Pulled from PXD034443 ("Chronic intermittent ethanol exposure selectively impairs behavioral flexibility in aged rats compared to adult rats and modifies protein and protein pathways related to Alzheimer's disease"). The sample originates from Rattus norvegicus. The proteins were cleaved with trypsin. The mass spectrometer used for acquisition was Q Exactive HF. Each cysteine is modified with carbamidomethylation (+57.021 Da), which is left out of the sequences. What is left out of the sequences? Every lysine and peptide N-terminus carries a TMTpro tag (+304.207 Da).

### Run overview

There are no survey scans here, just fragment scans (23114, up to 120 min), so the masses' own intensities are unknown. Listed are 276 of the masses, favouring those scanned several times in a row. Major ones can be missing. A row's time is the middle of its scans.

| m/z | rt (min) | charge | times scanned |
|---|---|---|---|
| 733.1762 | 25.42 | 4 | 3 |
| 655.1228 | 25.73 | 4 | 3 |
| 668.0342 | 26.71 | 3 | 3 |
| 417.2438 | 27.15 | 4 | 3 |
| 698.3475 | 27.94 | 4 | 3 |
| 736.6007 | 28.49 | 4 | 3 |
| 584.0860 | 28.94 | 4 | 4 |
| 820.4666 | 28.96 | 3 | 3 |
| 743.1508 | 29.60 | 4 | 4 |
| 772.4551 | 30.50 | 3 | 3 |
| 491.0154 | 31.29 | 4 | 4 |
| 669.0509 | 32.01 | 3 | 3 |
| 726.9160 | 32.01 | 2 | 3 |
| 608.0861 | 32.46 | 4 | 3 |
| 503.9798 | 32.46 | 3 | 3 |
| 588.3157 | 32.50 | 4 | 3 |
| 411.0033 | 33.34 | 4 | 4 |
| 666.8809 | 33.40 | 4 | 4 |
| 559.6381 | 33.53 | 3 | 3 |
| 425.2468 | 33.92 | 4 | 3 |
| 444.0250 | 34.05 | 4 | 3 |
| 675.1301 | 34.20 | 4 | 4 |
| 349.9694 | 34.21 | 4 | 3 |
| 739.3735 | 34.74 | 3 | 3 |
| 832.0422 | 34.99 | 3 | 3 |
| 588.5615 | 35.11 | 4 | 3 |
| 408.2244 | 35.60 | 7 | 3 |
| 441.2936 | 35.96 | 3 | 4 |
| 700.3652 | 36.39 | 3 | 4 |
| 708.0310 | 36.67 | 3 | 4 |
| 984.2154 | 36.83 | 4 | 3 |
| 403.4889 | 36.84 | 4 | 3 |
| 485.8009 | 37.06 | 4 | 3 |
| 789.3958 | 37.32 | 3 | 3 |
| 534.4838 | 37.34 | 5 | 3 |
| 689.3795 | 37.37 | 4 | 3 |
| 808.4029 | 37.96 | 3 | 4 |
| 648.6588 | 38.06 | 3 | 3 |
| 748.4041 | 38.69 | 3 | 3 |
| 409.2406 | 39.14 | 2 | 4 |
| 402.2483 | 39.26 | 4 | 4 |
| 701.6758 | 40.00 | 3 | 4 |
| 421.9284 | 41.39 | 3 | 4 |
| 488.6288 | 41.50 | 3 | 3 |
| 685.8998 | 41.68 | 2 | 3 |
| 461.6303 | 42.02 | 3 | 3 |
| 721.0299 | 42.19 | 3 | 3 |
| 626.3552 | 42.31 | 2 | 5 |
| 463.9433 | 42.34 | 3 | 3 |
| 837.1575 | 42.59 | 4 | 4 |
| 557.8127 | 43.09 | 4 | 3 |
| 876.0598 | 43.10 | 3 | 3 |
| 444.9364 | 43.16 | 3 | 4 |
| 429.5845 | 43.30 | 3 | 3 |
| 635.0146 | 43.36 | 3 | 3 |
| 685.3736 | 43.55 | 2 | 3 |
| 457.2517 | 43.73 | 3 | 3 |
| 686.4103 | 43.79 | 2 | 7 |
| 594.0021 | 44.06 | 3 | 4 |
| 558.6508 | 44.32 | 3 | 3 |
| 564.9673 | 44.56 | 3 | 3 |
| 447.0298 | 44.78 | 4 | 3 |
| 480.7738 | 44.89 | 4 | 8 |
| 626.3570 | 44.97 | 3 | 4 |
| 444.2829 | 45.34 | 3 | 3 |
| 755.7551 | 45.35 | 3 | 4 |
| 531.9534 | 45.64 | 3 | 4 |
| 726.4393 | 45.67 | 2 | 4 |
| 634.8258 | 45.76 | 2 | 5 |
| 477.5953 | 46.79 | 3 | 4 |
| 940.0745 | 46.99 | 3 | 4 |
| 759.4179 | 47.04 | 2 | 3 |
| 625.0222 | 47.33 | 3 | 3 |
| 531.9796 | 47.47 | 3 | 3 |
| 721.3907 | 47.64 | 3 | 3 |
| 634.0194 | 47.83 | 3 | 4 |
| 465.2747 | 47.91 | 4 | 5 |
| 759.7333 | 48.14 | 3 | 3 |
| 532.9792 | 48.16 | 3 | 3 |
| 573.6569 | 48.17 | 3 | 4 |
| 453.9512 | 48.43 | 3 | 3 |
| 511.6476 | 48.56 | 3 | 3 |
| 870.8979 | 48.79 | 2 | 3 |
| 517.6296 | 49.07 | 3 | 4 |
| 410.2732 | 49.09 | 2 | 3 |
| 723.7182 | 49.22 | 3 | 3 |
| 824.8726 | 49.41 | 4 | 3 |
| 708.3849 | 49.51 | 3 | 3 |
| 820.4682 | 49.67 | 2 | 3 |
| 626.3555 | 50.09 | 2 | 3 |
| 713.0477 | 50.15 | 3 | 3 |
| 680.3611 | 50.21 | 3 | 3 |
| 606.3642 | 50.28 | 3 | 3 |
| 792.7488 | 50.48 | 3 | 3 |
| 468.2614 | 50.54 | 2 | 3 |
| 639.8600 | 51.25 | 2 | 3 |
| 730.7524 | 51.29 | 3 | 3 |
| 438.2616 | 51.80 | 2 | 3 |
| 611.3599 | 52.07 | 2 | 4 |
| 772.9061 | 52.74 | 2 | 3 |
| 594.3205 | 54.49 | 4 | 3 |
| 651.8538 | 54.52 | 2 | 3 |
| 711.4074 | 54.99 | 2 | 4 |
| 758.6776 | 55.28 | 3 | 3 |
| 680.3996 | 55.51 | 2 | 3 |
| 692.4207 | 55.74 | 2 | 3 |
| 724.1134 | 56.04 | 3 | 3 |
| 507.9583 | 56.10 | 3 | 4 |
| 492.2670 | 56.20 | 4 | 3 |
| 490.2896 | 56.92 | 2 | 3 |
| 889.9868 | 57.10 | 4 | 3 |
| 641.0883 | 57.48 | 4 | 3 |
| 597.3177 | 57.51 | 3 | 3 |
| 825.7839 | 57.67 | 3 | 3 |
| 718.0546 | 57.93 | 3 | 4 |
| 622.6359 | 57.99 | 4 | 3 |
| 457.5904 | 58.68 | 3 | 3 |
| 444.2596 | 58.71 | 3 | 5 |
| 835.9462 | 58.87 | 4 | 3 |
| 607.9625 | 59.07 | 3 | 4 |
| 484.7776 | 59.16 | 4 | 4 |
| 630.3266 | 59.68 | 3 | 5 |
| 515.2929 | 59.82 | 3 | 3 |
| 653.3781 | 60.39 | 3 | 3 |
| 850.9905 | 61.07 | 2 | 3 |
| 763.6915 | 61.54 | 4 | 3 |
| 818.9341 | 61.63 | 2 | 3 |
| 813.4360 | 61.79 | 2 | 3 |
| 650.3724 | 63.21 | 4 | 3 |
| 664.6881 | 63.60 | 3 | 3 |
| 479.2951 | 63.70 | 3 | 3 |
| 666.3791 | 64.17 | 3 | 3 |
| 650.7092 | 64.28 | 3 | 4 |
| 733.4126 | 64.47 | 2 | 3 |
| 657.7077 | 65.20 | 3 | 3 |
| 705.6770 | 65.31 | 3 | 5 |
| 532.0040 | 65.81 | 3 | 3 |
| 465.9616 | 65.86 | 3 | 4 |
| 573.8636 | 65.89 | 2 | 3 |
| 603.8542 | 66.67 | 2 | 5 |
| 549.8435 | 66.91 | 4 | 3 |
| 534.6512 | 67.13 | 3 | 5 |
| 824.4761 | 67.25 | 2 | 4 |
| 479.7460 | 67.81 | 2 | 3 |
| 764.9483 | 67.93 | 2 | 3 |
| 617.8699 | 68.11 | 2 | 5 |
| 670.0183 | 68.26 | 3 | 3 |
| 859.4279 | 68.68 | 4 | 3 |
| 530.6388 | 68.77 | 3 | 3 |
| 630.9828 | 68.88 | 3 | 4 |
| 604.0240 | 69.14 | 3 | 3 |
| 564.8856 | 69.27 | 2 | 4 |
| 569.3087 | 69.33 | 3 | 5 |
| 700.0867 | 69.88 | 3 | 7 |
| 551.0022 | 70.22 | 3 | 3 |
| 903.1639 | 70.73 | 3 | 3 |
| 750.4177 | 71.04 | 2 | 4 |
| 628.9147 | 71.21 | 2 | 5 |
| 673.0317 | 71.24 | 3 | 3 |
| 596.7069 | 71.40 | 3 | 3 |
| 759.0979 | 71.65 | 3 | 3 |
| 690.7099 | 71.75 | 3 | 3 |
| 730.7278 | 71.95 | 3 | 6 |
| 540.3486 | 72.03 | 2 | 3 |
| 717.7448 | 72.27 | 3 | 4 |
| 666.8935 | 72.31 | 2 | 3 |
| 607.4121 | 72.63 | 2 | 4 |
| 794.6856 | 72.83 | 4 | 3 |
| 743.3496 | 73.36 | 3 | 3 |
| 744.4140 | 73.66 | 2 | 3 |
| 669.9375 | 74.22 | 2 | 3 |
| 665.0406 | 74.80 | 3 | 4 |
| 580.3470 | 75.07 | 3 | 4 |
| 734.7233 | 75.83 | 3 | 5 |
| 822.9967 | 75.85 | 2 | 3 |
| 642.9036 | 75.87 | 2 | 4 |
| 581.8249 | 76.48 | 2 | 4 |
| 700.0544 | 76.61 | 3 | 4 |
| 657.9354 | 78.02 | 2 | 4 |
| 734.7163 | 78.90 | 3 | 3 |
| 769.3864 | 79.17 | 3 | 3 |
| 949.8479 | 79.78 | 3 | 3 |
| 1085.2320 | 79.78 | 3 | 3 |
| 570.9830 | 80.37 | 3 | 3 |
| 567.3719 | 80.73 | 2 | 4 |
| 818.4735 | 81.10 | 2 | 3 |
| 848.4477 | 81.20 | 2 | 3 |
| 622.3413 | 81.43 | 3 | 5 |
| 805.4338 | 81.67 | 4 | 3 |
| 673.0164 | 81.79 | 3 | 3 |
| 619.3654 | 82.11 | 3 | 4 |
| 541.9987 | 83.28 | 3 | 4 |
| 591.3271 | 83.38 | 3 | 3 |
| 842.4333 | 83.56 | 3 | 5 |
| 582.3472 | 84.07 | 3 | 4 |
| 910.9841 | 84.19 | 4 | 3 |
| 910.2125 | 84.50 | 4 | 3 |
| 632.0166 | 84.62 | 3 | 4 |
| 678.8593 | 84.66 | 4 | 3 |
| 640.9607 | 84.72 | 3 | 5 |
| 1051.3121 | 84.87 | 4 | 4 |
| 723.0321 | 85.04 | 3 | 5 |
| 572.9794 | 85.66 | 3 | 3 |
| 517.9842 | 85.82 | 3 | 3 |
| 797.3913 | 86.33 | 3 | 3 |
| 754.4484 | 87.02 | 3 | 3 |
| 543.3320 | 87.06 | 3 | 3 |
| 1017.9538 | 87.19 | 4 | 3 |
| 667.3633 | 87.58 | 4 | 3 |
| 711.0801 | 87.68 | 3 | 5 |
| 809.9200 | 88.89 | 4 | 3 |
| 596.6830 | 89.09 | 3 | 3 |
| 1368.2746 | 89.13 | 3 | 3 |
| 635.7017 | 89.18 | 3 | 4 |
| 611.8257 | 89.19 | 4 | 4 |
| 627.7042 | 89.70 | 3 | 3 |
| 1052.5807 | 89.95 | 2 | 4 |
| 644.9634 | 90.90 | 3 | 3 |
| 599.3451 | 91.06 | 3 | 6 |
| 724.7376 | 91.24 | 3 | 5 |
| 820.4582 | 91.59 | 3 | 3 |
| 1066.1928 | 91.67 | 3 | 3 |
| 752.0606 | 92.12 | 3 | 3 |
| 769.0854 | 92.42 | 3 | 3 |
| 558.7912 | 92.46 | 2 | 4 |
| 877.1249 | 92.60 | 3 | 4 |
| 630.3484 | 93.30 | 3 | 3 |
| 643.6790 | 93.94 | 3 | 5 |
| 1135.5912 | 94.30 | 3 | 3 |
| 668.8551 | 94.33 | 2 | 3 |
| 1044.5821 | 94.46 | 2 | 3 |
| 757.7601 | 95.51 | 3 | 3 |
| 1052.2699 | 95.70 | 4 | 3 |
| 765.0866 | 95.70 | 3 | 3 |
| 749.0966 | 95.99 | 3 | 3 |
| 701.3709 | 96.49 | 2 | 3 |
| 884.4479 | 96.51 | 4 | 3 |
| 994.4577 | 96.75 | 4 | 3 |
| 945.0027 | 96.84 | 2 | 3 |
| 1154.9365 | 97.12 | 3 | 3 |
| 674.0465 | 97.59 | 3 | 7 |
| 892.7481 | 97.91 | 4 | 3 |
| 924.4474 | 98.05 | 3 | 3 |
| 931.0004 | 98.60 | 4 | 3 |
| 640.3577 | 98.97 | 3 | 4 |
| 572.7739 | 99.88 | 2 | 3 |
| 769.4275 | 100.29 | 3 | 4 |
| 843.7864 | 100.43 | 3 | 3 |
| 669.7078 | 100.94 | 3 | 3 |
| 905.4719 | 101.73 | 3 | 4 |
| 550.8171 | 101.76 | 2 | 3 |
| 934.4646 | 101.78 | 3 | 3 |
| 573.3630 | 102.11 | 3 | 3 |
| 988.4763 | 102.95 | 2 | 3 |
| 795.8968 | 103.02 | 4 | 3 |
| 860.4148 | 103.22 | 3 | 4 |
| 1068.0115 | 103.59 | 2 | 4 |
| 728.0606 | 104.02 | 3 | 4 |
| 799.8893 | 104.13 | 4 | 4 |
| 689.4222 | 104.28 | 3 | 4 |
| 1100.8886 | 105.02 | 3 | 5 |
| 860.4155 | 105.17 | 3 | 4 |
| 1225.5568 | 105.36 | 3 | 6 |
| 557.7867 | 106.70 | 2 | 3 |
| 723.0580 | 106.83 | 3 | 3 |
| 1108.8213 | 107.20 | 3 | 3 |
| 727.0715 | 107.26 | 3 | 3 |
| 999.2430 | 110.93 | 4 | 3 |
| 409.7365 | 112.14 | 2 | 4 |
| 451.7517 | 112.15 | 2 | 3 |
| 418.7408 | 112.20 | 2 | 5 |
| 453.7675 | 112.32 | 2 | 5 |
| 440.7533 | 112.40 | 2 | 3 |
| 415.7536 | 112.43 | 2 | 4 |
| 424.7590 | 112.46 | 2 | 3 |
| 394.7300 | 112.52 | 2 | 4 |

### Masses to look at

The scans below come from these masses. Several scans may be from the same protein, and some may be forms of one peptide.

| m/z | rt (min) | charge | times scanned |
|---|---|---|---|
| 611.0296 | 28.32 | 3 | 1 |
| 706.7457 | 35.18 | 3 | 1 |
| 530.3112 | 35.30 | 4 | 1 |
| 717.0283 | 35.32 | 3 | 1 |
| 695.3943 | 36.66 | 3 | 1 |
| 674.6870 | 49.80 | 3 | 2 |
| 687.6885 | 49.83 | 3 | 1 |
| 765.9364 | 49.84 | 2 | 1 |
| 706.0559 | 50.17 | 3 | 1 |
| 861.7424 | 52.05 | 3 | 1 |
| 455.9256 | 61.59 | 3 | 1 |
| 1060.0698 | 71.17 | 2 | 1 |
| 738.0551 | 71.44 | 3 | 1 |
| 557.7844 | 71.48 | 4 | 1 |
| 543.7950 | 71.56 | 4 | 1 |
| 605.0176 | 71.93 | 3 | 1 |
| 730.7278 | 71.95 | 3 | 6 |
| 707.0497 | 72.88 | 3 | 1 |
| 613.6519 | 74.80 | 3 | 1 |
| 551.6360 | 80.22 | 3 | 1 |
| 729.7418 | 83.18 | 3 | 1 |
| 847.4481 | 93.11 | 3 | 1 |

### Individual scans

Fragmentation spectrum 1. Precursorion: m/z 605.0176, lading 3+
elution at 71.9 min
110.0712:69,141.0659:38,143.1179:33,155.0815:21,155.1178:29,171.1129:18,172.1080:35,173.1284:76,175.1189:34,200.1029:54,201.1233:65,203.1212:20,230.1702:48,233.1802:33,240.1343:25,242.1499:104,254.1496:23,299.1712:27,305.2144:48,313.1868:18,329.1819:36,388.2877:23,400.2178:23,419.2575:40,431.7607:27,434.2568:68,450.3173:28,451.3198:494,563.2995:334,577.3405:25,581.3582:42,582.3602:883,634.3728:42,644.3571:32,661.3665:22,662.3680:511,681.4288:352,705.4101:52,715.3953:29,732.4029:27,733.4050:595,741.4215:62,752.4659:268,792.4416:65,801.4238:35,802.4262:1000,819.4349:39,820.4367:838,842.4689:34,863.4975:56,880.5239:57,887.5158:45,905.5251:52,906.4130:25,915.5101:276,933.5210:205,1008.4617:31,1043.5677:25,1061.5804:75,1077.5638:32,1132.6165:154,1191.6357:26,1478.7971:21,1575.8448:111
Labelled peaks:
y1: 451.3198
y2: 582.3602
y3: 681.4288
y4: 752.4659
y5: 880.5239
b1: 434.2568
b2: 563.2995
b3: 662.3680
b4: 733.4050
b5: 820.4367
b6: 933.5210
b7: 1061.5804
b8: 1132.6165
y5-NH3: 863.4975
b3-H2O: 644.3571
b4-H2O: 715.3953
b5-H2O: 802.4262
b6-H2O: 915.5101
b7-H2O: 1043.5677
a3: 634.3728
a4: 705.4101
a5: 792.4416
a6: 905.5251
internal VA-CO: 143.1179
internal VA: 171.1129
internal QA-CO: 172.1080
internal SL-CO: 173.1284
internal QA: 200.1029
internal SL: 201.1233
internal LQ: 242.1499
internal QAV: 299.1712
internal LQA: 313.1868
internal SLQ: 329.1819
internal ASLQ: 400.2178
cleaved tag: 305.2144
Call: EEVASLQAVMK
How sure: very high, 99%
Competing matches: none
From: Rab GTPase-binding effector protein 1 (Rabep1, O35550)

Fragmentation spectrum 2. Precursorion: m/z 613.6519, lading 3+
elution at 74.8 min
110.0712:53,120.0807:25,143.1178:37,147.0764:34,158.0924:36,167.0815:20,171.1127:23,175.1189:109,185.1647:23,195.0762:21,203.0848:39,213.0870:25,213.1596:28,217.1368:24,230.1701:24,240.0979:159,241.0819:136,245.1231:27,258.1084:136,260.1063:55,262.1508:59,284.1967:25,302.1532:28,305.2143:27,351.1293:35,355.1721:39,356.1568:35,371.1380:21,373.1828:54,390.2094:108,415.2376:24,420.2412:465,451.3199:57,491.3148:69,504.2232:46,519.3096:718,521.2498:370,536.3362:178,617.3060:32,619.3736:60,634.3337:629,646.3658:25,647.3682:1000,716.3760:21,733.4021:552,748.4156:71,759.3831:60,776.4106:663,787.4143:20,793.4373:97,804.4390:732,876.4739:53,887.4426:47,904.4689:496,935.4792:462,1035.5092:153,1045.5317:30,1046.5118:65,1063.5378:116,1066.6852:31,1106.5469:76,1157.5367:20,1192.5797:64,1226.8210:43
Labelled peaks:
y1: 175.1189
y2: 262.1508
y3: 390.2094
y4: 521.2498
y5: 634.3337
y6: 733.4021
y7: 804.4390
y8: 935.4792
y9: 1063.5378
y10: 1192.5797
b1: 420.2412
b2: 519.3096
b3: 647.3682
b4: 776.4106
b5: 904.4689
b6: 1035.5092
b7: 1106.5469
y1-NH3: 158.0924
y2-NH3: 245.1231
y3-NH3: 373.1828
y4-NH3: 504.2232
y5-NH3: 617.3060
y6-NH3: 716.3760
y7-NH3: 787.4143
y9-H2O: 1045.5317
y9-NH3: 1046.5118
b4-NH3: 759.3831
b5-NH3: 887.4426
a2: 491.3148
a3: 619.3736
a4: 748.4156
a5: 876.4739
internal AV-CO: 143.1178
internal AV: 171.1127
internal VL-CO: 185.1647
internal MA: 203.0848
internal VL: 213.1596
internal QE-H2O: 240.0979
internal QE: 258.1084
internal QM: 260.1063
internal AVL: 284.1967
internal MAV: 302.1532
internal MAVL: 415.2376
cleaved tag: 305.2143
Call: DVQEQMAVLMQSR
How sure: very high, 99%
Competing matches: none
From: Rab GTPase-binding effector protein 1 (Rabep1, O35550)

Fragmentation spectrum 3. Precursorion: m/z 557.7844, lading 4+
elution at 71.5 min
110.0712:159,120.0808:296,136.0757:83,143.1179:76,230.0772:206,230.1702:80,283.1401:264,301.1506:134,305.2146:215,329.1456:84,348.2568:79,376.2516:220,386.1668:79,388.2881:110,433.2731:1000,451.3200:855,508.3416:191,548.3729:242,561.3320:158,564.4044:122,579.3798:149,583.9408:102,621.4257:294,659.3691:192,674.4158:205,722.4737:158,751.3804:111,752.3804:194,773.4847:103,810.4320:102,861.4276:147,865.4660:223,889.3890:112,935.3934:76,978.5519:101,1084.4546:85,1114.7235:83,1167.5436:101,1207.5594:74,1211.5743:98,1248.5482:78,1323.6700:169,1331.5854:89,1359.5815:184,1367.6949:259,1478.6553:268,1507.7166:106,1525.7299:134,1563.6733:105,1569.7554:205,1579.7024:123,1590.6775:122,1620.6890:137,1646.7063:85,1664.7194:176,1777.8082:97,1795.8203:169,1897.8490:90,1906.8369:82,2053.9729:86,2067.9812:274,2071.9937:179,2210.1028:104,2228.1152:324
Labelled peaks: nothing assigned
Call: unassigned

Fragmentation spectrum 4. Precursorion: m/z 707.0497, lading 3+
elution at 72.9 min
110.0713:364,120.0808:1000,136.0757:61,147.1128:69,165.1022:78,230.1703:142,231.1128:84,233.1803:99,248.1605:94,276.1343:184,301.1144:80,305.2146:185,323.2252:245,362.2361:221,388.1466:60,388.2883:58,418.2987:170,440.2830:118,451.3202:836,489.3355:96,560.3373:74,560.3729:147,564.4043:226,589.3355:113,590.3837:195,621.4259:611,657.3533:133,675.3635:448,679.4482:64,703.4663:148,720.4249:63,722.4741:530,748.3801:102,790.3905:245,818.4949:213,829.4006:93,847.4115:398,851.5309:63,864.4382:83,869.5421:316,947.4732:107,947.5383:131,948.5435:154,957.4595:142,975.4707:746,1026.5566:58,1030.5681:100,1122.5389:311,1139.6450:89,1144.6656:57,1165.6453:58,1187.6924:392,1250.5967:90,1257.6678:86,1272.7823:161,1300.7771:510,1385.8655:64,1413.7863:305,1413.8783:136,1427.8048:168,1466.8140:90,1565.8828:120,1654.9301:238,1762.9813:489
Labelled peaks:
y1: 451.3202
y2: 564.4043
y3: 621.4259
y4: 722.4741
y5: 869.5421
y7: 1144.6656
b1: 362.2361
b4: 675.3635
b5: 790.3905
b6: 847.4115
b7: 975.4707
b8: 1122.5389
b9: 1250.5967
y5-H2O: 851.5309
b4-H2O: 657.3533
b6-H2O: 829.4006
b7-H2O: 957.4595
a3: 560.3373
a7: 947.4732
internal QF: 276.1343
internal DGQ: 301.1144
internal SDGQ: 388.1466
imm F: 120.0808
cleaved tag: 305.2146
Call: GPESDGQFQFTGIK
How sure: very high, 99%
Competing matches: none
From: ATP synthase F(0) complex subunit k, mitochondrial (Atp5mk, Q9JJW3)

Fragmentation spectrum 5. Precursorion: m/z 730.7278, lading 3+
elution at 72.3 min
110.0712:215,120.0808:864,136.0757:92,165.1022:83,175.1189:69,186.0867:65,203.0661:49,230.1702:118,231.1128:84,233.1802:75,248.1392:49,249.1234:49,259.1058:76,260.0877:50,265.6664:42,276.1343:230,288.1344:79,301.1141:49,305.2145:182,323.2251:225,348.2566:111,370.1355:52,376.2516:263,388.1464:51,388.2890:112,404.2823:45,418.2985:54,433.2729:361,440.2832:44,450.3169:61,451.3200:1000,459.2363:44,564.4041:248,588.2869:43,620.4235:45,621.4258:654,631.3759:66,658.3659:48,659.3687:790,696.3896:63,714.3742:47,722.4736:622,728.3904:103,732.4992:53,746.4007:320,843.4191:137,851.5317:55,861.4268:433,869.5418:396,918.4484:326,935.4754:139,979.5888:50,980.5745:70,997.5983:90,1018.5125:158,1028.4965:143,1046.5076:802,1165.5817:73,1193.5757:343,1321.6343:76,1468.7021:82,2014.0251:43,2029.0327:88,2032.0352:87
Relative to scan 4, the neutral mass is about 71.03 Da heavier. The peaks in common include scan 4's y1, y2, y3, y4 and y5. Shifted by that mass: that scan's b1 to 433.2729 (b2 here), b4 to 746.4007 (b5 here), b5 to 861.4268 (b6 here), b6 to 918.4484 (b7 here), b7 to 1046.5076 (b8 here).
Labelled peaks:
y1: 451.3200
y2: 564.4041
y3: 621.4258
y4: 722.4736
y5: 869.5418
y6: 997.5983
b1: 376.2516
b2: 433.2729
b4: 659.3687
b5: 746.4007
b6: 861.4268
b7: 918.4484
b8: 1046.5076
b9: 1193.5757
b10: 1321.6343
b11: 1468.7021
y5-H2O: 851.5317
y6-H2O: 979.5888
y6-NH3: 980.5745
y10-NH3++: 714.3742
b5-H2O: 728.3904
b6-H2O: 843.4191
b8-H2O: 1028.4965
a1: 348.2566
a4: 631.3759
a8: 1018.5125
a9: 1165.5817
internal GQ: 186.0867
internal SD: 203.0661
internal FT-H2O: 231.1128
internal QF-CO: 248.1392
internal FT: 249.1234
internal SDG: 260.0877
internal QF: 276.1343
internal DGQ: 301.1141
internal SDGQ: 388.1464
imm F: 120.0808
cleaved tag: 305.2145
Call: AGPESDGQFQFTGIK
How sure: very high, 99%
Competing matches: none
From: ATP synthase F(0) complex subunit k, mitochondrial (Atp5mk, Q9JJW3)

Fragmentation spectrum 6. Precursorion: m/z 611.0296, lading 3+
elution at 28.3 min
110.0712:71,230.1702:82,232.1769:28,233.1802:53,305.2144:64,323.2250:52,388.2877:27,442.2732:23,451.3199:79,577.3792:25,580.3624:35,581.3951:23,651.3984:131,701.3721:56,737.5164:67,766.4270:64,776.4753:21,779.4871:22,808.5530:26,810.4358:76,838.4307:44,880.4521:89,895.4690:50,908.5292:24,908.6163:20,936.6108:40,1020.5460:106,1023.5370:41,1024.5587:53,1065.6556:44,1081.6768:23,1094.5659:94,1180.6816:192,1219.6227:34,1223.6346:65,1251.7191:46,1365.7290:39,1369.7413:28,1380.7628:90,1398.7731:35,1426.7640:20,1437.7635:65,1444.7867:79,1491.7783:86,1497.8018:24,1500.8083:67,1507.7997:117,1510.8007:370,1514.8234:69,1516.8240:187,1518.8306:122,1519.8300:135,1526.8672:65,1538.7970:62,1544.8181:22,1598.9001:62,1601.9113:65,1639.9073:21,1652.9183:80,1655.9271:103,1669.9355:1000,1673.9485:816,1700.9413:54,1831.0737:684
Labelled peaks:
y1: 451.3199
y2: 580.3624
y3: 651.3984
y4: 766.4270
y5: 895.4690
y6: 1023.5370
y7: 1094.5659
b1: 737.5164
b2: 808.5530
b3: 936.6108
b4: 1065.6556
b5: 1180.6816
b6: 1251.7191
b7: 1380.7628
a3: 908.6163
prec: 1831.0737
cleaved tag: 305.2144
Call: KAQEDAEK
How sure: very high, 99%
Competing matches: none
From: Rab GTPase-binding effector protein 1 (Rabep1, O35550)

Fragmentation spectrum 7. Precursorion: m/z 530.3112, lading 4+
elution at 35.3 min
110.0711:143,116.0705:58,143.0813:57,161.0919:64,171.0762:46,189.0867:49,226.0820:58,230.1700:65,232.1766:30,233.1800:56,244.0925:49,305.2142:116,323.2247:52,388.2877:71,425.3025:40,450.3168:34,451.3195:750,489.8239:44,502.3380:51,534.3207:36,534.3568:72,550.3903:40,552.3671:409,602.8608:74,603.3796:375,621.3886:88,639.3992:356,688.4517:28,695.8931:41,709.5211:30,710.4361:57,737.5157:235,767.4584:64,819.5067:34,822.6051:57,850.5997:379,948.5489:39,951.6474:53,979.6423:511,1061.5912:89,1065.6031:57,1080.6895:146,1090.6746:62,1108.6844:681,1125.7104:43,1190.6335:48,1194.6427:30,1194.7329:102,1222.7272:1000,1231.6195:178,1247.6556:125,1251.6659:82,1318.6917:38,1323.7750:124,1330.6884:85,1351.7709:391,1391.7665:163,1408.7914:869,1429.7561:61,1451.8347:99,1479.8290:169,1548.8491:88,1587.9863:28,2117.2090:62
Labelled peaks:
y1: 451.3195
y2: 552.3671
y3: 639.3992
y4: 710.4361
y5: 767.4584
b1: 737.5157
b2: 850.5997
b3: 979.6423
b4: 1108.6844
b5: 1222.7272
b6: 1351.7709
b7: 1408.7914
b8: 1479.8290
y2-H2O: 534.3568
y3-H2O: 621.3886
b4-H2O: 1090.6746
b5-H2O++: 602.8608
b7-NH3: 1391.7665
b7-H2O++: 695.8931
b9-H2O: 1548.8491
a1: 709.5211
a2: 822.6051
a3: 951.6474
a4: 1080.6895
a5: 1194.7329
a6: 1323.7750
a8: 1451.8347
internal ST-CO: 161.0919
internal ST-H2O: 171.0762
internal ST: 189.0867
internal EN-H2O: 226.0820
internal EN: 244.0925
cleaved tag: 305.2142
Call: KLEENEGASTK
How sure: very high, 99%
Competing matches: none
From: SUMO-activating enzyme subunit 2 (Uba2, B1WC32)

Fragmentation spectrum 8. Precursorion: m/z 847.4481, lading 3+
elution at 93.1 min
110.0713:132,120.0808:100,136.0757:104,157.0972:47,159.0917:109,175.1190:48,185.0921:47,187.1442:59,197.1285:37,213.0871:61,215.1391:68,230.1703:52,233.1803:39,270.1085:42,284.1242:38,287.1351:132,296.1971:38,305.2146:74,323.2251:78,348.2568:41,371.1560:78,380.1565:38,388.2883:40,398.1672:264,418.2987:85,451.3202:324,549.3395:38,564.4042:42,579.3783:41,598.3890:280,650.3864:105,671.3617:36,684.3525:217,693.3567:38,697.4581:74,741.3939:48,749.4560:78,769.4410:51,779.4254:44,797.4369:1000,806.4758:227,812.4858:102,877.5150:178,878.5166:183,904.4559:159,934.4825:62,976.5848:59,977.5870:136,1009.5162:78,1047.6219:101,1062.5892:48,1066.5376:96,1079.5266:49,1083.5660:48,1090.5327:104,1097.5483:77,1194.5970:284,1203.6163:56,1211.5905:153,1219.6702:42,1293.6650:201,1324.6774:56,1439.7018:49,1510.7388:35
Labelled peaks:
y1: 451.3202
y2: 579.3783
b4: 741.3939
b5: 904.4559
b6: 1090.5327
b7: 1203.6163
imm F: 120.0808
imm Y: 136.0757
imm W: 159.0917
cleaved tag: 305.2146
Call: TFMGYWIIGQTGNGMQK
How sure: high, 90%
Competing matches: none
From: von Willebrand factor A domain-containing protein 8 (Vwa8, A0A0G2K3W1)

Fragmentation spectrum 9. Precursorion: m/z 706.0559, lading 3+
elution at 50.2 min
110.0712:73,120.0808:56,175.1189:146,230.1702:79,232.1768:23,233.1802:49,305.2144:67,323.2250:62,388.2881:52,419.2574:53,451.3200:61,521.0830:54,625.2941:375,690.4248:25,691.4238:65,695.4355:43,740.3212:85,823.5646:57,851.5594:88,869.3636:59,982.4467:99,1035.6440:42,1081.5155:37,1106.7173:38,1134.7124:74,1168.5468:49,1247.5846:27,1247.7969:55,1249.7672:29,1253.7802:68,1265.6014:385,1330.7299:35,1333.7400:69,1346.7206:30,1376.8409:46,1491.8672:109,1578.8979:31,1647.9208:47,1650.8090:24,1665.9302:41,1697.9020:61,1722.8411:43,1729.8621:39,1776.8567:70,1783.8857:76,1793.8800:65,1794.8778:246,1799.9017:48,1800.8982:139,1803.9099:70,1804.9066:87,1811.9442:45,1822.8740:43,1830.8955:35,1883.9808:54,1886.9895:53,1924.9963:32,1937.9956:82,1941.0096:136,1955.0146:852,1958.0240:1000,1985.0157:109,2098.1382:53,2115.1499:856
Labelled peaks:
y1: 175.1189
y5: 625.2941
y6: 740.3212
y7: 869.3636
y8: 982.4467
y9: 1081.5155
y10: 1168.5468
y11: 1265.6014
y12: 1697.9020
b1: 419.2574
b2: 851.5594
b4: 1035.6440
b5: 1134.7124
b6: 1247.7969
b7: 1376.8409
b8: 1491.8672
b9: 1578.8979
b10: 1665.9302
y11-H2O: 1247.5846
b10-H2O: 1647.9208
a2: 823.5646
a5: 1106.7173
imm F: 120.0808
cleaved tag: 305.2144
Call: NKPSVLEDSSFER
How sure: very high, 99%
Competing matches: none
From: Lysosomal-trafficking regulator (Lyst, A0A8I6B436)

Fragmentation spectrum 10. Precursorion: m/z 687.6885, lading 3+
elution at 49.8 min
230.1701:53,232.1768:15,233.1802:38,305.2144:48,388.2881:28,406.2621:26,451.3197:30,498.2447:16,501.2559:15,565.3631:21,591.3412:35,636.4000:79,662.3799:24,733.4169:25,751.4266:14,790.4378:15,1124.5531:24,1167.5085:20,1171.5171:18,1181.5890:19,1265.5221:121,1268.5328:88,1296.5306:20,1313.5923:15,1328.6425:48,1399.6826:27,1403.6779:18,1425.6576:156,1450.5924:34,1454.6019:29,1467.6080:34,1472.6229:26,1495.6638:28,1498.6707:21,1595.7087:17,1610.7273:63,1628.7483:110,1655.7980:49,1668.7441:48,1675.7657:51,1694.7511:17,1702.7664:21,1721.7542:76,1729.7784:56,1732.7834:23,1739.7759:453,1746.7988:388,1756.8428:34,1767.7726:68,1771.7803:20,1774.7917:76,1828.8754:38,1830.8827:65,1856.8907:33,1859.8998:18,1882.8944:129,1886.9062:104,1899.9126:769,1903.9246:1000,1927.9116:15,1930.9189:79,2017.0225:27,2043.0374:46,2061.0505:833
Labelled peaks:
y1: 451.3197
y2: 565.3631
y3: 636.4000
y7: 1124.5531
y9: 1328.6425
y10: 1399.6826
y13: 1655.7980
b1: 406.2621
b3: 591.3412
b4: 662.3799
b5: 733.4169
b6: 790.4378
b11: 1425.6576
b13: 1610.7273
prec: 2061.0505
cleaved tag: 305.2144
Call: TGQAAGFSYTDANK with a sodium ion in place of a proton (+21.982 Da); the site is not settled
How sure: low, 40%
Competing matches: none
From: Cytochrome c, somatic (Cycs, P62898), if the peptide is right

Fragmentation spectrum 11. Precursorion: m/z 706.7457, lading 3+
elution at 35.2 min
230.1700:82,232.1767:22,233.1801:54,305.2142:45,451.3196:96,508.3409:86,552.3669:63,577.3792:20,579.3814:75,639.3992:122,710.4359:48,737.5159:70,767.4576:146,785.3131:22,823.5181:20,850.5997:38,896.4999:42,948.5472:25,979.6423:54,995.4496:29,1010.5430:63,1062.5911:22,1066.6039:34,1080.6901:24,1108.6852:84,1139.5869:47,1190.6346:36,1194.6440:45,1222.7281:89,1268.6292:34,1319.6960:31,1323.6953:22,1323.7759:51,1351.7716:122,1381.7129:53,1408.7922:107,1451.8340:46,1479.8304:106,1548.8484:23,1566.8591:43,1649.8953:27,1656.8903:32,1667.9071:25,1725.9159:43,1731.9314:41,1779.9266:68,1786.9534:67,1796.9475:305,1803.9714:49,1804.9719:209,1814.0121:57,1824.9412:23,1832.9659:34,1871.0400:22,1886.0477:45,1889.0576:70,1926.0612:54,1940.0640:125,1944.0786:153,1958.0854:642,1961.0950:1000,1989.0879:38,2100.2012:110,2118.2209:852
Same neutral mass as scan 7, in a different charge state and at about the same time. The peaks in common include scan 7's b6, b7, b8, y1, y2, y3, y4 and y5.
Labelled peaks:
y1: 451.3196
y2: 552.3669
y3: 639.3992
y4: 710.4359
y5: 767.4576
y6: 896.4999
y7: 1010.5430
y8: 1139.5869
y9: 1268.6292
y10: 1381.7129
b1: 737.5159
b2: 850.5997
b3: 979.6423
b4: 1108.6852
b5: 1222.7281
b6: 1351.7716
b7: 1408.7922
b8: 1479.8304
b9: 1566.8591
b10: 1667.9071
b9-H2O: 1548.8484
b10-H2O: 1649.8953
a4: 1080.6901
a6: 1323.7759
a8: 1451.8340
prec: 2118.2209
cleaved tag: 305.2142
Call: KLEENEGASTK
How sure: very high, 99%
Competing matches: none
From: SUMO-activating enzyme subunit 2 (Uba2, B1WC32)

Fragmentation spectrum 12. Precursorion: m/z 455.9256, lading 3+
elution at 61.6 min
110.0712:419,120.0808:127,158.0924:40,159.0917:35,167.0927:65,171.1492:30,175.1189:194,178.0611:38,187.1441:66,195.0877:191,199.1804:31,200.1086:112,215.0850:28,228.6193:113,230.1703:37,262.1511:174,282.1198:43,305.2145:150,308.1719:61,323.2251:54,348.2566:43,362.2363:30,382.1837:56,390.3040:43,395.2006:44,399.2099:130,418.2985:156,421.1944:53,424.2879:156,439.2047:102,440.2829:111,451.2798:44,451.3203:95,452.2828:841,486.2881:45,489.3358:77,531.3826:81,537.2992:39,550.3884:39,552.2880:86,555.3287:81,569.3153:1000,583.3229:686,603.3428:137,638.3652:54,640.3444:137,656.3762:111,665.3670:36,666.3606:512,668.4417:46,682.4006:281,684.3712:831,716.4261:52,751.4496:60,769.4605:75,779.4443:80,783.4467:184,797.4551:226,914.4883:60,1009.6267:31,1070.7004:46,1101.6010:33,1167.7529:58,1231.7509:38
Labelled peaks:
y1: 175.1189
y2: 262.1511
y3: 399.2099
y3++: 200.1086
y4++: 228.6193
y5: 569.3153
y6: 682.4006
y7: 783.4467
y8: 914.4883
b1: 452.2828
b2: 583.3229
b3: 684.3712
b4: 797.4551
y1-NH3: 158.0924
y3-NH3: 382.1837
y4-NH3: 439.2047
y5-NH3: 552.2880
y6-NH3: 665.3670
b3-H2O: 666.3606
b4-H2O: 779.4443
a1: 424.2879
a2: 555.3287
a3: 656.3762
a4: 769.4605
internal GH-CO: 167.0927
internal GH: 195.0877
internal GHS: 282.1198
internal LGH: 308.1719
internal LGHS: 395.2006
imm H: 110.0712
imm F: 120.0808
cleaved tag: 305.2145
Call: FMTLLGHSR
How sure: very high, 99%
Competing matches: none
From: 2-oxoglutarate dehydrogenase-like, mitochondrial (Ogdhl, D3ZQD3)

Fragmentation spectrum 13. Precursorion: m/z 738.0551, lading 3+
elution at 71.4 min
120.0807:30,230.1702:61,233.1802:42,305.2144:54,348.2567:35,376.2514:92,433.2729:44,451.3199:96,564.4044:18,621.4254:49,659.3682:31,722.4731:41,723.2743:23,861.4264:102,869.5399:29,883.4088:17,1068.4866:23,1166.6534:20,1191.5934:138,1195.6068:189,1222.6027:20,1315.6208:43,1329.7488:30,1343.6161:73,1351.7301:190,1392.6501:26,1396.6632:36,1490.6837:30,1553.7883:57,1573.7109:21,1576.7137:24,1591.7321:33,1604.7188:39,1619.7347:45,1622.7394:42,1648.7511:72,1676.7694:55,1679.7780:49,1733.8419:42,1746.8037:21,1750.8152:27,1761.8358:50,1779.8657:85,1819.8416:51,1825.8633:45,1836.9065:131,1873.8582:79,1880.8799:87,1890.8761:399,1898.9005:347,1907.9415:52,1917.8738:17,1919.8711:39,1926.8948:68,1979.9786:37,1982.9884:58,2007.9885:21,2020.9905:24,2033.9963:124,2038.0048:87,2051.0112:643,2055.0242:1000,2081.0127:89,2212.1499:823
Against scan 5, the neutral mass is about 21.98 Da heavier. Shared peaks include that scan's b1, b2, b4, y1, y2, y3, y4 and y5. Shifted by that mass: scan 5's b6 to 883.4088, b8 to 1068.4866, b10 to 1343.6161, b11 to 1490.6837.
Labelled peaks:
y1: 451.3199
y2: 564.4044
y3: 621.4254
y4: 722.4731
y5: 869.5399
y9: 1329.7488
y11: 1553.7883
y14: 1836.9065
b1: 376.2514
b2: 433.2729
b4: 659.3682
b6: 883.4088
b8: 1068.4866
b10: 1343.6161
b11: 1490.6837
b12: 1591.7321
b13: 1648.7511
b14: 1761.8358
b12-H2O: 1573.7109
a1: 348.2567
a10: 1315.6208
a14: 1733.8419
prec: 2212.1499
imm F: 120.0807
cleaved tag: 305.2144
Call: AGPESDGQFQFTGIK with a sodium ion in place of a proton (+21.982 Da) (unlocalised)
How sure: high, 90%
Competing matches: none
From: ATP synthase F(0) complex subunit k, mitochondrial (Atp5mk, Q9JJW3)

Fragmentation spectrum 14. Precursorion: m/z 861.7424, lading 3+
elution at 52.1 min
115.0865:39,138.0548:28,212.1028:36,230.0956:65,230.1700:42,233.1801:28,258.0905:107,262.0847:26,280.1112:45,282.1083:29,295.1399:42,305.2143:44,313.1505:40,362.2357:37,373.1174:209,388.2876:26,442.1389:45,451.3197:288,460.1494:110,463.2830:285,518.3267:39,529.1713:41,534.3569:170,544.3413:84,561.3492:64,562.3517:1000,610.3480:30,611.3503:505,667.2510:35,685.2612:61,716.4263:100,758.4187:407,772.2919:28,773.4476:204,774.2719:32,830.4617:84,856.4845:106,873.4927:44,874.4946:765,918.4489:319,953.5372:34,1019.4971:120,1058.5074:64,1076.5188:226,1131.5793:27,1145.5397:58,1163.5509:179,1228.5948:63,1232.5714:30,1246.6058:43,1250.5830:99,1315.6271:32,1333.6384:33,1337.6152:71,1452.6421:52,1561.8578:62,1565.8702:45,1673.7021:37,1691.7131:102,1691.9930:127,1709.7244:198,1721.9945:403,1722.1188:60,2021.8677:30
Labelled peaks:
y1: 451.3197
y2: 611.3503
y3: 758.4187
y4: 918.4489
y5: 1019.4971
y6: 1076.5188
y7: 1163.5509
y8: 1250.5830
y9: 1337.6152
y10: 1452.6421
y12: 1709.7244
y16: 2021.8677
b1: 362.2357
b2: 463.2830
b3: 562.3517
b5: 716.4263
b6: 773.4476
b7: 874.4946
b9: 1131.5793
b10: 1246.6058
b11: 1333.6384
y6-H2O: 1058.5074
y7-H2O: 1145.5397
y8-H2O: 1232.5714
y12-H2O: 1691.7131
b3-H2O: 544.3413
b7-H2O: 856.4845
b8-H2O: 953.5372
b10-H2O: 1228.5948
b11-H2O: 1315.6271
a3: 534.3569
internal PGG: 212.1028
internal PC-CO: 230.0956
internal PC: 258.0905
internal TC: 262.0847
internal PGGT: 313.1505
internal PCD: 373.1174
internal PCDS: 460.1494
cleaved tag: 305.2143
Call: GTVPGGTPCDSSSGTCFCK
How sure: very high, 99%
Competing matches: none
From: Laminin subunit beta-2 (Lamb2, P15800)

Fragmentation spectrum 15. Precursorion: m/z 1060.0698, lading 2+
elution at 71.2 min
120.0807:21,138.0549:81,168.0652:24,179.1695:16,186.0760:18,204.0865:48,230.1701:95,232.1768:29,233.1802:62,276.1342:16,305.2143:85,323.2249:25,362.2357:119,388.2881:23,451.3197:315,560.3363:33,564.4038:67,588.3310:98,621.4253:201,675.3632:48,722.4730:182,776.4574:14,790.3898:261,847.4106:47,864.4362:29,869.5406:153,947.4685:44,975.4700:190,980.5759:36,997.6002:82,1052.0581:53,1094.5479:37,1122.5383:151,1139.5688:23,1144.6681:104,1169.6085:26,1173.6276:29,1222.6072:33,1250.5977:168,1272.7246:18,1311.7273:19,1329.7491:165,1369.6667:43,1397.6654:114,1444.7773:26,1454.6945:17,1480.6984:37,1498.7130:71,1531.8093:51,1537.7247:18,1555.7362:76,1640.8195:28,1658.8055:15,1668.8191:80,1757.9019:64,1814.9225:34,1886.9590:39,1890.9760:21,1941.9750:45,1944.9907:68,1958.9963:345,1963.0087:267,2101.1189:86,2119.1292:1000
Same neutral mass as scan 4, in a different charge state, but 2 min earlier. Shared peaks include scan 4's b8, b9, y1, y2, y3, y4, y5 and y7.
Labelled peaks:
y1: 451.3197
y2: 564.4038
y3: 621.4253
y4: 722.4730
y5: 869.5406
y6: 997.6002
y7: 1144.6681
y8: 1272.7246
y9: 1329.7491
y10: 1444.7773
y11: 1531.8093
y13: 1757.9019
b1: 362.2357
b3: 588.3310
b4: 675.3632
b5: 790.3898
b6: 847.4106
b7: 975.4700
b8: 1122.5383
b9: 1250.5977
b10: 1397.6654
b11: 1498.7130
b12: 1555.7362
b13: 1668.8191
y6-NH3: 980.5759
y9-H2O: 1311.7273
b11-H2O: 1480.6984
b12-H2O: 1537.7247
a3: 560.3363
a7: 947.4685
a8: 1094.5479
a9: 1222.6072
a10: 1369.6667
a13: 1640.8195
prec: 2119.1292
internal QF: 276.1342
imm F: 120.0807
cleaved tag: 305.2143
Call: GPESDGQFQFTGIK
How sure: very high, 99%
Competing matches: none
From: ATP synthase F(0) complex subunit k, mitochondrial (Atp5mk, Q9JJW3)

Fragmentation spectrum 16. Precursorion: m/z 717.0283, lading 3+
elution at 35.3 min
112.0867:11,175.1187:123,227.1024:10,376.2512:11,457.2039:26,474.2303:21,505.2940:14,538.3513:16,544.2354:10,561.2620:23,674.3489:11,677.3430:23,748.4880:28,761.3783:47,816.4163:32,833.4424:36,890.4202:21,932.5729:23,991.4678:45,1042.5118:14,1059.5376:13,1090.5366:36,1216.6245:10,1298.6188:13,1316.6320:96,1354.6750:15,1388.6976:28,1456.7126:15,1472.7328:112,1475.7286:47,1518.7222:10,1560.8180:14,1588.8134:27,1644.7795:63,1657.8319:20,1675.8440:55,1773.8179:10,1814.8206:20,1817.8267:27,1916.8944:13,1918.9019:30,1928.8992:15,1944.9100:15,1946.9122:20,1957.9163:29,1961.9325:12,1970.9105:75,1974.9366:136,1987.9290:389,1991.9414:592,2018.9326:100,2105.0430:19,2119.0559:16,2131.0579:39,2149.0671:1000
Labelled peaks:
y1: 175.1187
y4: 474.2303
y5: 561.2620
y6: 674.3489
y7: 761.3783
y8: 890.4202
y9: 991.4678
y10: 1090.5366
y12: 1316.6320
y13: 1472.7328
y15: 1644.7795
y16: 1773.8179
b1: 376.2512
b2: 505.2940
b4: 677.3430
b5: 833.4424
b7: 1059.5376
b10: 1388.6976
b11: 1475.7286
b12: 1588.8134
b13: 1675.8440
y4-NH3: 457.2039
y5-NH3: 544.2354
y12-H2O: 1298.6188
b5-NH3: 816.4163
b7-NH3: 1042.5118
b13-H2O: 1657.8319
b16-NH3: 1957.9163
a12: 1560.8180
prec: 2149.0671
imm R-NH3: 112.0867
Call: AEGDRPEVTESISPSDR
How sure: very high, 99%
Competing matches: none
From: Lysosomal-trafficking regulator (Lyst, A0A8I6B436)

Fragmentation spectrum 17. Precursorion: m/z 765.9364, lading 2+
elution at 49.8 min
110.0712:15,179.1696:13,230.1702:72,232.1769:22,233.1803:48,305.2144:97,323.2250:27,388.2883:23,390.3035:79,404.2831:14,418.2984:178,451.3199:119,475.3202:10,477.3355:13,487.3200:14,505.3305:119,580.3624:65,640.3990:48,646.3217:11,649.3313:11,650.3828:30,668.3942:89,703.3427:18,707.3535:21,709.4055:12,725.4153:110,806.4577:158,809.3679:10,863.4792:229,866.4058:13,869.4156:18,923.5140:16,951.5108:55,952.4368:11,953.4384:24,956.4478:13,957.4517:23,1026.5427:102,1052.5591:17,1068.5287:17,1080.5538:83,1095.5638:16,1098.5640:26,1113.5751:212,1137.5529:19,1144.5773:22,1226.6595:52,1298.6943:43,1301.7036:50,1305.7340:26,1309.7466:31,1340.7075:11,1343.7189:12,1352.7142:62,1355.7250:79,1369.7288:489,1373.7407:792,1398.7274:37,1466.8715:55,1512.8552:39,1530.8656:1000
Labelled peaks:
y1: 451.3199
y2: 580.3624
y3: 709.4055
y4: 806.4577
y5: 863.4792
y6: 1026.5427
y7: 1113.5751
b1: 418.2984
b2: 505.3305
b3: 668.3942
b4: 725.4153
b6: 951.5108
b7: 1080.5538
y7-H2O: 1095.5638
b2-H2O: 487.3200
b3-H2O: 650.3828
a1: 390.3035
a2: 477.3355
a3: 640.3990
a6: 923.5140
a7: 1052.5591
prec: 1530.8656
cleaved tag: 305.2144
Call: LSYGPEEK
How sure: very high, 99%
Competing matches: none
From: Alpha-aminoadipic semialdehyde synthase, mitochondrial (Aass, A2VCW9)

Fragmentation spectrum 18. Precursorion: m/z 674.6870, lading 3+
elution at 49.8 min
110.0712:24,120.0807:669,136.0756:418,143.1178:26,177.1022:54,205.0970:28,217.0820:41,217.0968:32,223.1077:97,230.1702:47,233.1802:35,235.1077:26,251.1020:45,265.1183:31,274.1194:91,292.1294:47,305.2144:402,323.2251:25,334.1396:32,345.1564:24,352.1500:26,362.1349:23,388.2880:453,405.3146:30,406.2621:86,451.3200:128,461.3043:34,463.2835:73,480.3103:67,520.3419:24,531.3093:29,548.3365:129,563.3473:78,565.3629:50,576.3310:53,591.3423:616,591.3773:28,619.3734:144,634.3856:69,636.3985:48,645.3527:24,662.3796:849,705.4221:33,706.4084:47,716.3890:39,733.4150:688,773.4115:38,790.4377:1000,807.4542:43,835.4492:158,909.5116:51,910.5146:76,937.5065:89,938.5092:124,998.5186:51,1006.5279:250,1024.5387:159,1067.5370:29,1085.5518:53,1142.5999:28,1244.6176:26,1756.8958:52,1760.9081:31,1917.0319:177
Labelled peaks: nothing assigned
Call: none found

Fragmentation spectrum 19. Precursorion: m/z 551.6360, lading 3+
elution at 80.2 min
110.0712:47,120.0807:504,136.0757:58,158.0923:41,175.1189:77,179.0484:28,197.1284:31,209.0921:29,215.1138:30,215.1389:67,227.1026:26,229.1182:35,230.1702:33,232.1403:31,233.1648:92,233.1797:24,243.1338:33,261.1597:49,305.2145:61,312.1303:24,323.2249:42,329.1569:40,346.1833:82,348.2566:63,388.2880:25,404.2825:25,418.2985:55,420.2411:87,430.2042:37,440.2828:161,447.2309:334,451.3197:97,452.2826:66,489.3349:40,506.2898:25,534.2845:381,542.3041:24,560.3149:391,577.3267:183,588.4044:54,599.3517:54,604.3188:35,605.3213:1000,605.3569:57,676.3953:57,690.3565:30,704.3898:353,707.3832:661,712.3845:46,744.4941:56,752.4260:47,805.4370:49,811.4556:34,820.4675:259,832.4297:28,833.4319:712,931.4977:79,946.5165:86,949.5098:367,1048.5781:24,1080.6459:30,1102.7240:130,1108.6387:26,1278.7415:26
Labelled peaks:
y1: 175.1189
y2: 232.1403
y3: 346.1833
y4: 447.2309
y5: 560.3149
y6: 707.3832
y7: 820.4675
y8: 949.5098
y9: 1048.5781
b1: 420.2411
b2: 534.2845
b3: 605.3213
b4: 704.3898
b5: 833.4319
b6: 946.5165
y1-NH3: 158.0923
y2-NH3: 215.1138
y3-NH3: 329.1569
y4-NH3: 430.2042
y5-H2O: 542.3041
y6-NH3: 690.3565
y8-H2O: 931.4977
a2: 506.2898
a3: 577.3267
a4: 676.3953
a5: 805.4370
internal LT-H2O: 197.1284
internal LT: 215.1389
internal VE: 229.1182
internal IF-CO: 233.1648
internal EI: 243.1338
internal IF: 261.1597
imm F: 120.0807
cleaved tag: 305.2145
Call: DNAVEIFLTNGR
How sure: very high, 99%
Competing matches: none
From: Lysosomal-trafficking regulator (Lyst, A0A8I6B436)

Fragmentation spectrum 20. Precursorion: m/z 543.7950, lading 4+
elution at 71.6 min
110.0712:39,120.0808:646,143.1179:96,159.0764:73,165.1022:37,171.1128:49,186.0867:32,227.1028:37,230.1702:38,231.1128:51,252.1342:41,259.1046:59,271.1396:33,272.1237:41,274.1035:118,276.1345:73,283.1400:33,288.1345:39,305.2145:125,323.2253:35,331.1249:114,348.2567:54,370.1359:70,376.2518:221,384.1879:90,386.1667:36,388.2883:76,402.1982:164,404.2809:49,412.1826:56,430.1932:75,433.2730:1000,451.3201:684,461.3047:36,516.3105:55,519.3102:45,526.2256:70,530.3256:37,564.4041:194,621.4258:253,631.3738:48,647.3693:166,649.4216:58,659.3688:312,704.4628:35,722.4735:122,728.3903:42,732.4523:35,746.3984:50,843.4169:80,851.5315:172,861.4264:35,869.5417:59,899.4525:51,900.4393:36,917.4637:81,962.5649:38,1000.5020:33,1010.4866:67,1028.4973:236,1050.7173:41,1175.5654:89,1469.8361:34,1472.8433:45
Against scan 5, this peptide measures about 18.01 Da lighter. Shared peaks include scan 5's b2, b4, b5, y1, y2, y3, y4 and y5. Moved by the same mass: scan 5's b6 to 843.4169, b7 to 900.4393, b8 to 1028.4973, b9 to 1175.5654.
Labelled peaks:
y1: 451.3201
y2: 564.4041
y3: 621.4258
y4: 722.4735
y5: 869.5417
b1: 376.2518
b2: 433.2730
b3: 530.3256
b4: 659.3688
b5: 746.3984
b6: 843.4169
b7: 900.4393
b8: 1028.4973
b9: 1175.5654
y4-H2O: 704.4628
y5-H2O: 851.5315
b5-H2O: 728.3903
b8-H2O: 1010.4866
a1: 348.2567
a4: 631.3738
a8: 1000.5020
internal GI-CO: 143.1179
internal TG: 159.0764
internal GI: 171.1128
internal GQ: 186.0867
internal PE: 227.1028
internal QF: 276.1345
internal SD[-18.0106]GQ: 370.1359
imm F: 120.0808
cleaved tag: 305.2145
Call: AGPESD[-18.0106]GQFQFTGIK
How sure: moderate, 70%
Competing matches: AGPES[-18.0106]DGQFQFTGIK [very low, 5%]
Too few site-determining ions to place the modification firmly.
From: ATP synthase F(0) complex subunit k, mitochondrial (Atp5mk, Q9JJW3), if the peptide is right

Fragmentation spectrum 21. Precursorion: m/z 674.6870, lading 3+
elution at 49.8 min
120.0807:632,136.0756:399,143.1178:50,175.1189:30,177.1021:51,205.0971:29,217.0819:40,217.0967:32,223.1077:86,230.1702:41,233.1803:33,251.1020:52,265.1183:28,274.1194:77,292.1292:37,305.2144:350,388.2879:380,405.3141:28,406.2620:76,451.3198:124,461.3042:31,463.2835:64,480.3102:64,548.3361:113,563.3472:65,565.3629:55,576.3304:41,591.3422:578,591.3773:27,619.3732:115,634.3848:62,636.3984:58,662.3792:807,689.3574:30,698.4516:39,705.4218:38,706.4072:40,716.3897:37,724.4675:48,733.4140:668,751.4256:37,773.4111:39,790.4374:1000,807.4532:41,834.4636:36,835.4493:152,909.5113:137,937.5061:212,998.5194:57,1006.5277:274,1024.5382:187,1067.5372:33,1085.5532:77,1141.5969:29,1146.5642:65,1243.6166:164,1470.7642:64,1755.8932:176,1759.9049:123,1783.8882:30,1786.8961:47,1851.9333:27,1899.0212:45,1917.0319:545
Labelled peaks: nothing assigned
Call: unassigned

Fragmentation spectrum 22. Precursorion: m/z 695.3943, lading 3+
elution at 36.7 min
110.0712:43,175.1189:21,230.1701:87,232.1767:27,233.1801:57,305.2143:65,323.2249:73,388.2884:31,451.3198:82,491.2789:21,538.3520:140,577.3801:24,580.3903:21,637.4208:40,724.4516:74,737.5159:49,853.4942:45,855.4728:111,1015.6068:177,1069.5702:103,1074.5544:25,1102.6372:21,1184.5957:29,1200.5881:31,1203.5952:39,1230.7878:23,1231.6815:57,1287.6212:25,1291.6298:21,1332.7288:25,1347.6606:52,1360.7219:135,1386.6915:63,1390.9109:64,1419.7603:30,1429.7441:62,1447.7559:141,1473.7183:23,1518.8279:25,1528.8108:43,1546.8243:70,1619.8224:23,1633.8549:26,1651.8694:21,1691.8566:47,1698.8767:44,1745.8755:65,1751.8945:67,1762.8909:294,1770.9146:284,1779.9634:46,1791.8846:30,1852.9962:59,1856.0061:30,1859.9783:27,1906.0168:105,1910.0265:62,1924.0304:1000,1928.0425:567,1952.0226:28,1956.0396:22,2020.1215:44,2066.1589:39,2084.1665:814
Labelled peaks:
y1: 451.3198
y2: 538.3520
y3: 637.4208
y4: 724.4516
y5: 853.4942
y7: 1069.5702
y8: 1184.5957
y9: 1347.6606
b1: 737.5159
b3: 1015.6068
b4: 1102.6372
b5: 1231.6815
b6: 1360.7219
b7: 1447.7559
b8: 1546.8243
b9: 1633.8549
b7-H2O: 1429.7441
b8-H2O: 1528.8108
a6: 1332.7288
a7: 1419.7603
a8: 1518.8279
prec: 2084.1665
cleaved tag: 305.2143
Call: KYDSEESVSK
How sure: very high, 99%
Competing matches: none
From: Lysosomal-trafficking regulator (Lyst, A0A8I6B436)

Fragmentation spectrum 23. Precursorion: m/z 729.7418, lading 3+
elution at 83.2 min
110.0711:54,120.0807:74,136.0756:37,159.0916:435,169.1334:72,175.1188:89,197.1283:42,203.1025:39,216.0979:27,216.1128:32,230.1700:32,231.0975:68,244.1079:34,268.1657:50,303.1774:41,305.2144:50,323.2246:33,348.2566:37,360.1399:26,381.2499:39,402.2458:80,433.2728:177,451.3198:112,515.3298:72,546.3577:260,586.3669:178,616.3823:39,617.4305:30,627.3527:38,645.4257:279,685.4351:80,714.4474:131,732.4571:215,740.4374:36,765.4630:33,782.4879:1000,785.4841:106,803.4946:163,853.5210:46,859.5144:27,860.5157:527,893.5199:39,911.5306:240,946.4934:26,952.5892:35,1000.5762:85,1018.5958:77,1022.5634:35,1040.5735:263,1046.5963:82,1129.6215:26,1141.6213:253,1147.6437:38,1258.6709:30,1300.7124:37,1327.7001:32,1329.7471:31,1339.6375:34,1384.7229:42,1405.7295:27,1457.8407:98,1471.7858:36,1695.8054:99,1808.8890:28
Labelled peaks:
y1: 175.1188
y2: 303.1774
y3: 402.2458
y4: 515.3298
y5: 586.3669
y6: 685.4351
y7: 782.4879
y8: 911.5306
y9: 1040.5735
y10: 1141.6213
y11: 1327.7001
y12: 1384.7229
b1: 433.2728
b2: 546.3577
b3: 645.4257
b4: 732.4571
b5: 803.4946
b6: 860.5157
b7: 1046.5963
b8: 1147.6437
b10: 1405.7295
y7-NH3: 765.4630
y8-H2O: 893.5199
y9-H2O: 1022.5634
b4-H2O: 714.4474
b5-H2O: 785.4841
b9-H2O: 1258.6709
a3: 617.4305
a7: 1018.5958
internal PV-CO: 169.1334
internal PV: 197.1283
internal TE-CO: 203.1025
internal SAG: 216.0979
internal GW-CO: 216.1128
internal TE: 231.0975
internal GW: 244.1079
internal PVA: 268.1657
internal TEE: 360.1399
internal PVAL: 381.2499
imm W: 159.0916
cleaved tag: 305.2144
Call: QLVSAGWTEEPVALVQR
How sure: very high, 99%
Competing matches: none
From: Lysosomal-trafficking regulator (Lyst, A0A8I6B436)

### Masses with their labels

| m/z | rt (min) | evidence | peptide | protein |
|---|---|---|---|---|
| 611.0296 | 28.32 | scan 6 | KAQEDAEK | Rabep1 |
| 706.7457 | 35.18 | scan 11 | KLEENEGASTK | Uba2 |
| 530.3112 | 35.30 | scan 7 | KLEENEGASTK | Uba2 |
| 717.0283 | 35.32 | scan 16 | AEGDRPEVTESISPSDR | Lyst |
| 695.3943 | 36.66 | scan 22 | KYDSEESVSK | Lyst |
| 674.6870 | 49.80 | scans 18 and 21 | unknown | - |
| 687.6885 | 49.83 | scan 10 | TGQAAGFSYTDANK plus a sodium ion in place of a proton (+21.982 Da), site not determined (only a guess) | Cycs, if the peptide is right |
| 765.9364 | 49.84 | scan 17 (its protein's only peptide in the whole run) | LSYGPEEK | Aass (rests on one peptide) |
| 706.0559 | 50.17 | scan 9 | NKPSVLEDSSFER | Lyst |
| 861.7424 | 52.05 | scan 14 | GTVPGGTPCDSSSGTCFCK | Lamb2 |
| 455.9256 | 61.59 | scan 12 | FMTLLGHSR | Ogdhl |
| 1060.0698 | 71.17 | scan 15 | GPESDGQFQFTGIK | Atp5mk |
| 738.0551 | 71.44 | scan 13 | AGPESDGQFQFTGIK with a sodium ion in place of a proton (+21.982 Da) (unlocalised) | Atp5mk |
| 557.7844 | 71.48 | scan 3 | unknown | - |
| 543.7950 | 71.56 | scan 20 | AGPESD[-18.0106]GQFQFTGIK (uncertain) | Atp5mk, if the peptide is right |
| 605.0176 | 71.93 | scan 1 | EEVASLQAVMK | Rabep1 |
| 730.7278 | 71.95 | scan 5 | AGPESDGQFQFTGIK | Atp5mk |
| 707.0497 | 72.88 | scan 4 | GPESDGQFQFTGIK | Atp5mk |
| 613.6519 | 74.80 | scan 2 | DVQEQMAVLMQSR | Rabep1 |
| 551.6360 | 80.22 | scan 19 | DNAVEIFLTNGR | Lyst |
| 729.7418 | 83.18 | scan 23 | QLVSAGWTEEPVALVQR | Lyst |
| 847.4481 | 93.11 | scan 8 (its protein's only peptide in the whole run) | TFMGYWIIGQTGNGMQK | Vwa8 (rests on one peptide) |

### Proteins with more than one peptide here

- Scans 1, 2 and 6: 3 peptides of Rab GTPase-binding effector protein 1 (Rabep1, O35550). These scans cover residues 112-122, 176-183 and 623-635 of its 862 residues.
- Scans 4, 5, 13 and 15: 2 peptides of ATP synthase F(0) complex subunit k, mitochondrial (Atp5mk, Q9JJW3). These scans cover residues 2-16 of its 58 residues. Scan 20 may belong here too.
- Scans 9, 16, 19, 22 and 23: 5 peptides of Lysosomal-trafficking regulator (Lyst, A0A8I6B436). These scans cover residues 309-325, 1492-1521, 2888-2897 and 3123-3134 of its 3840 residues.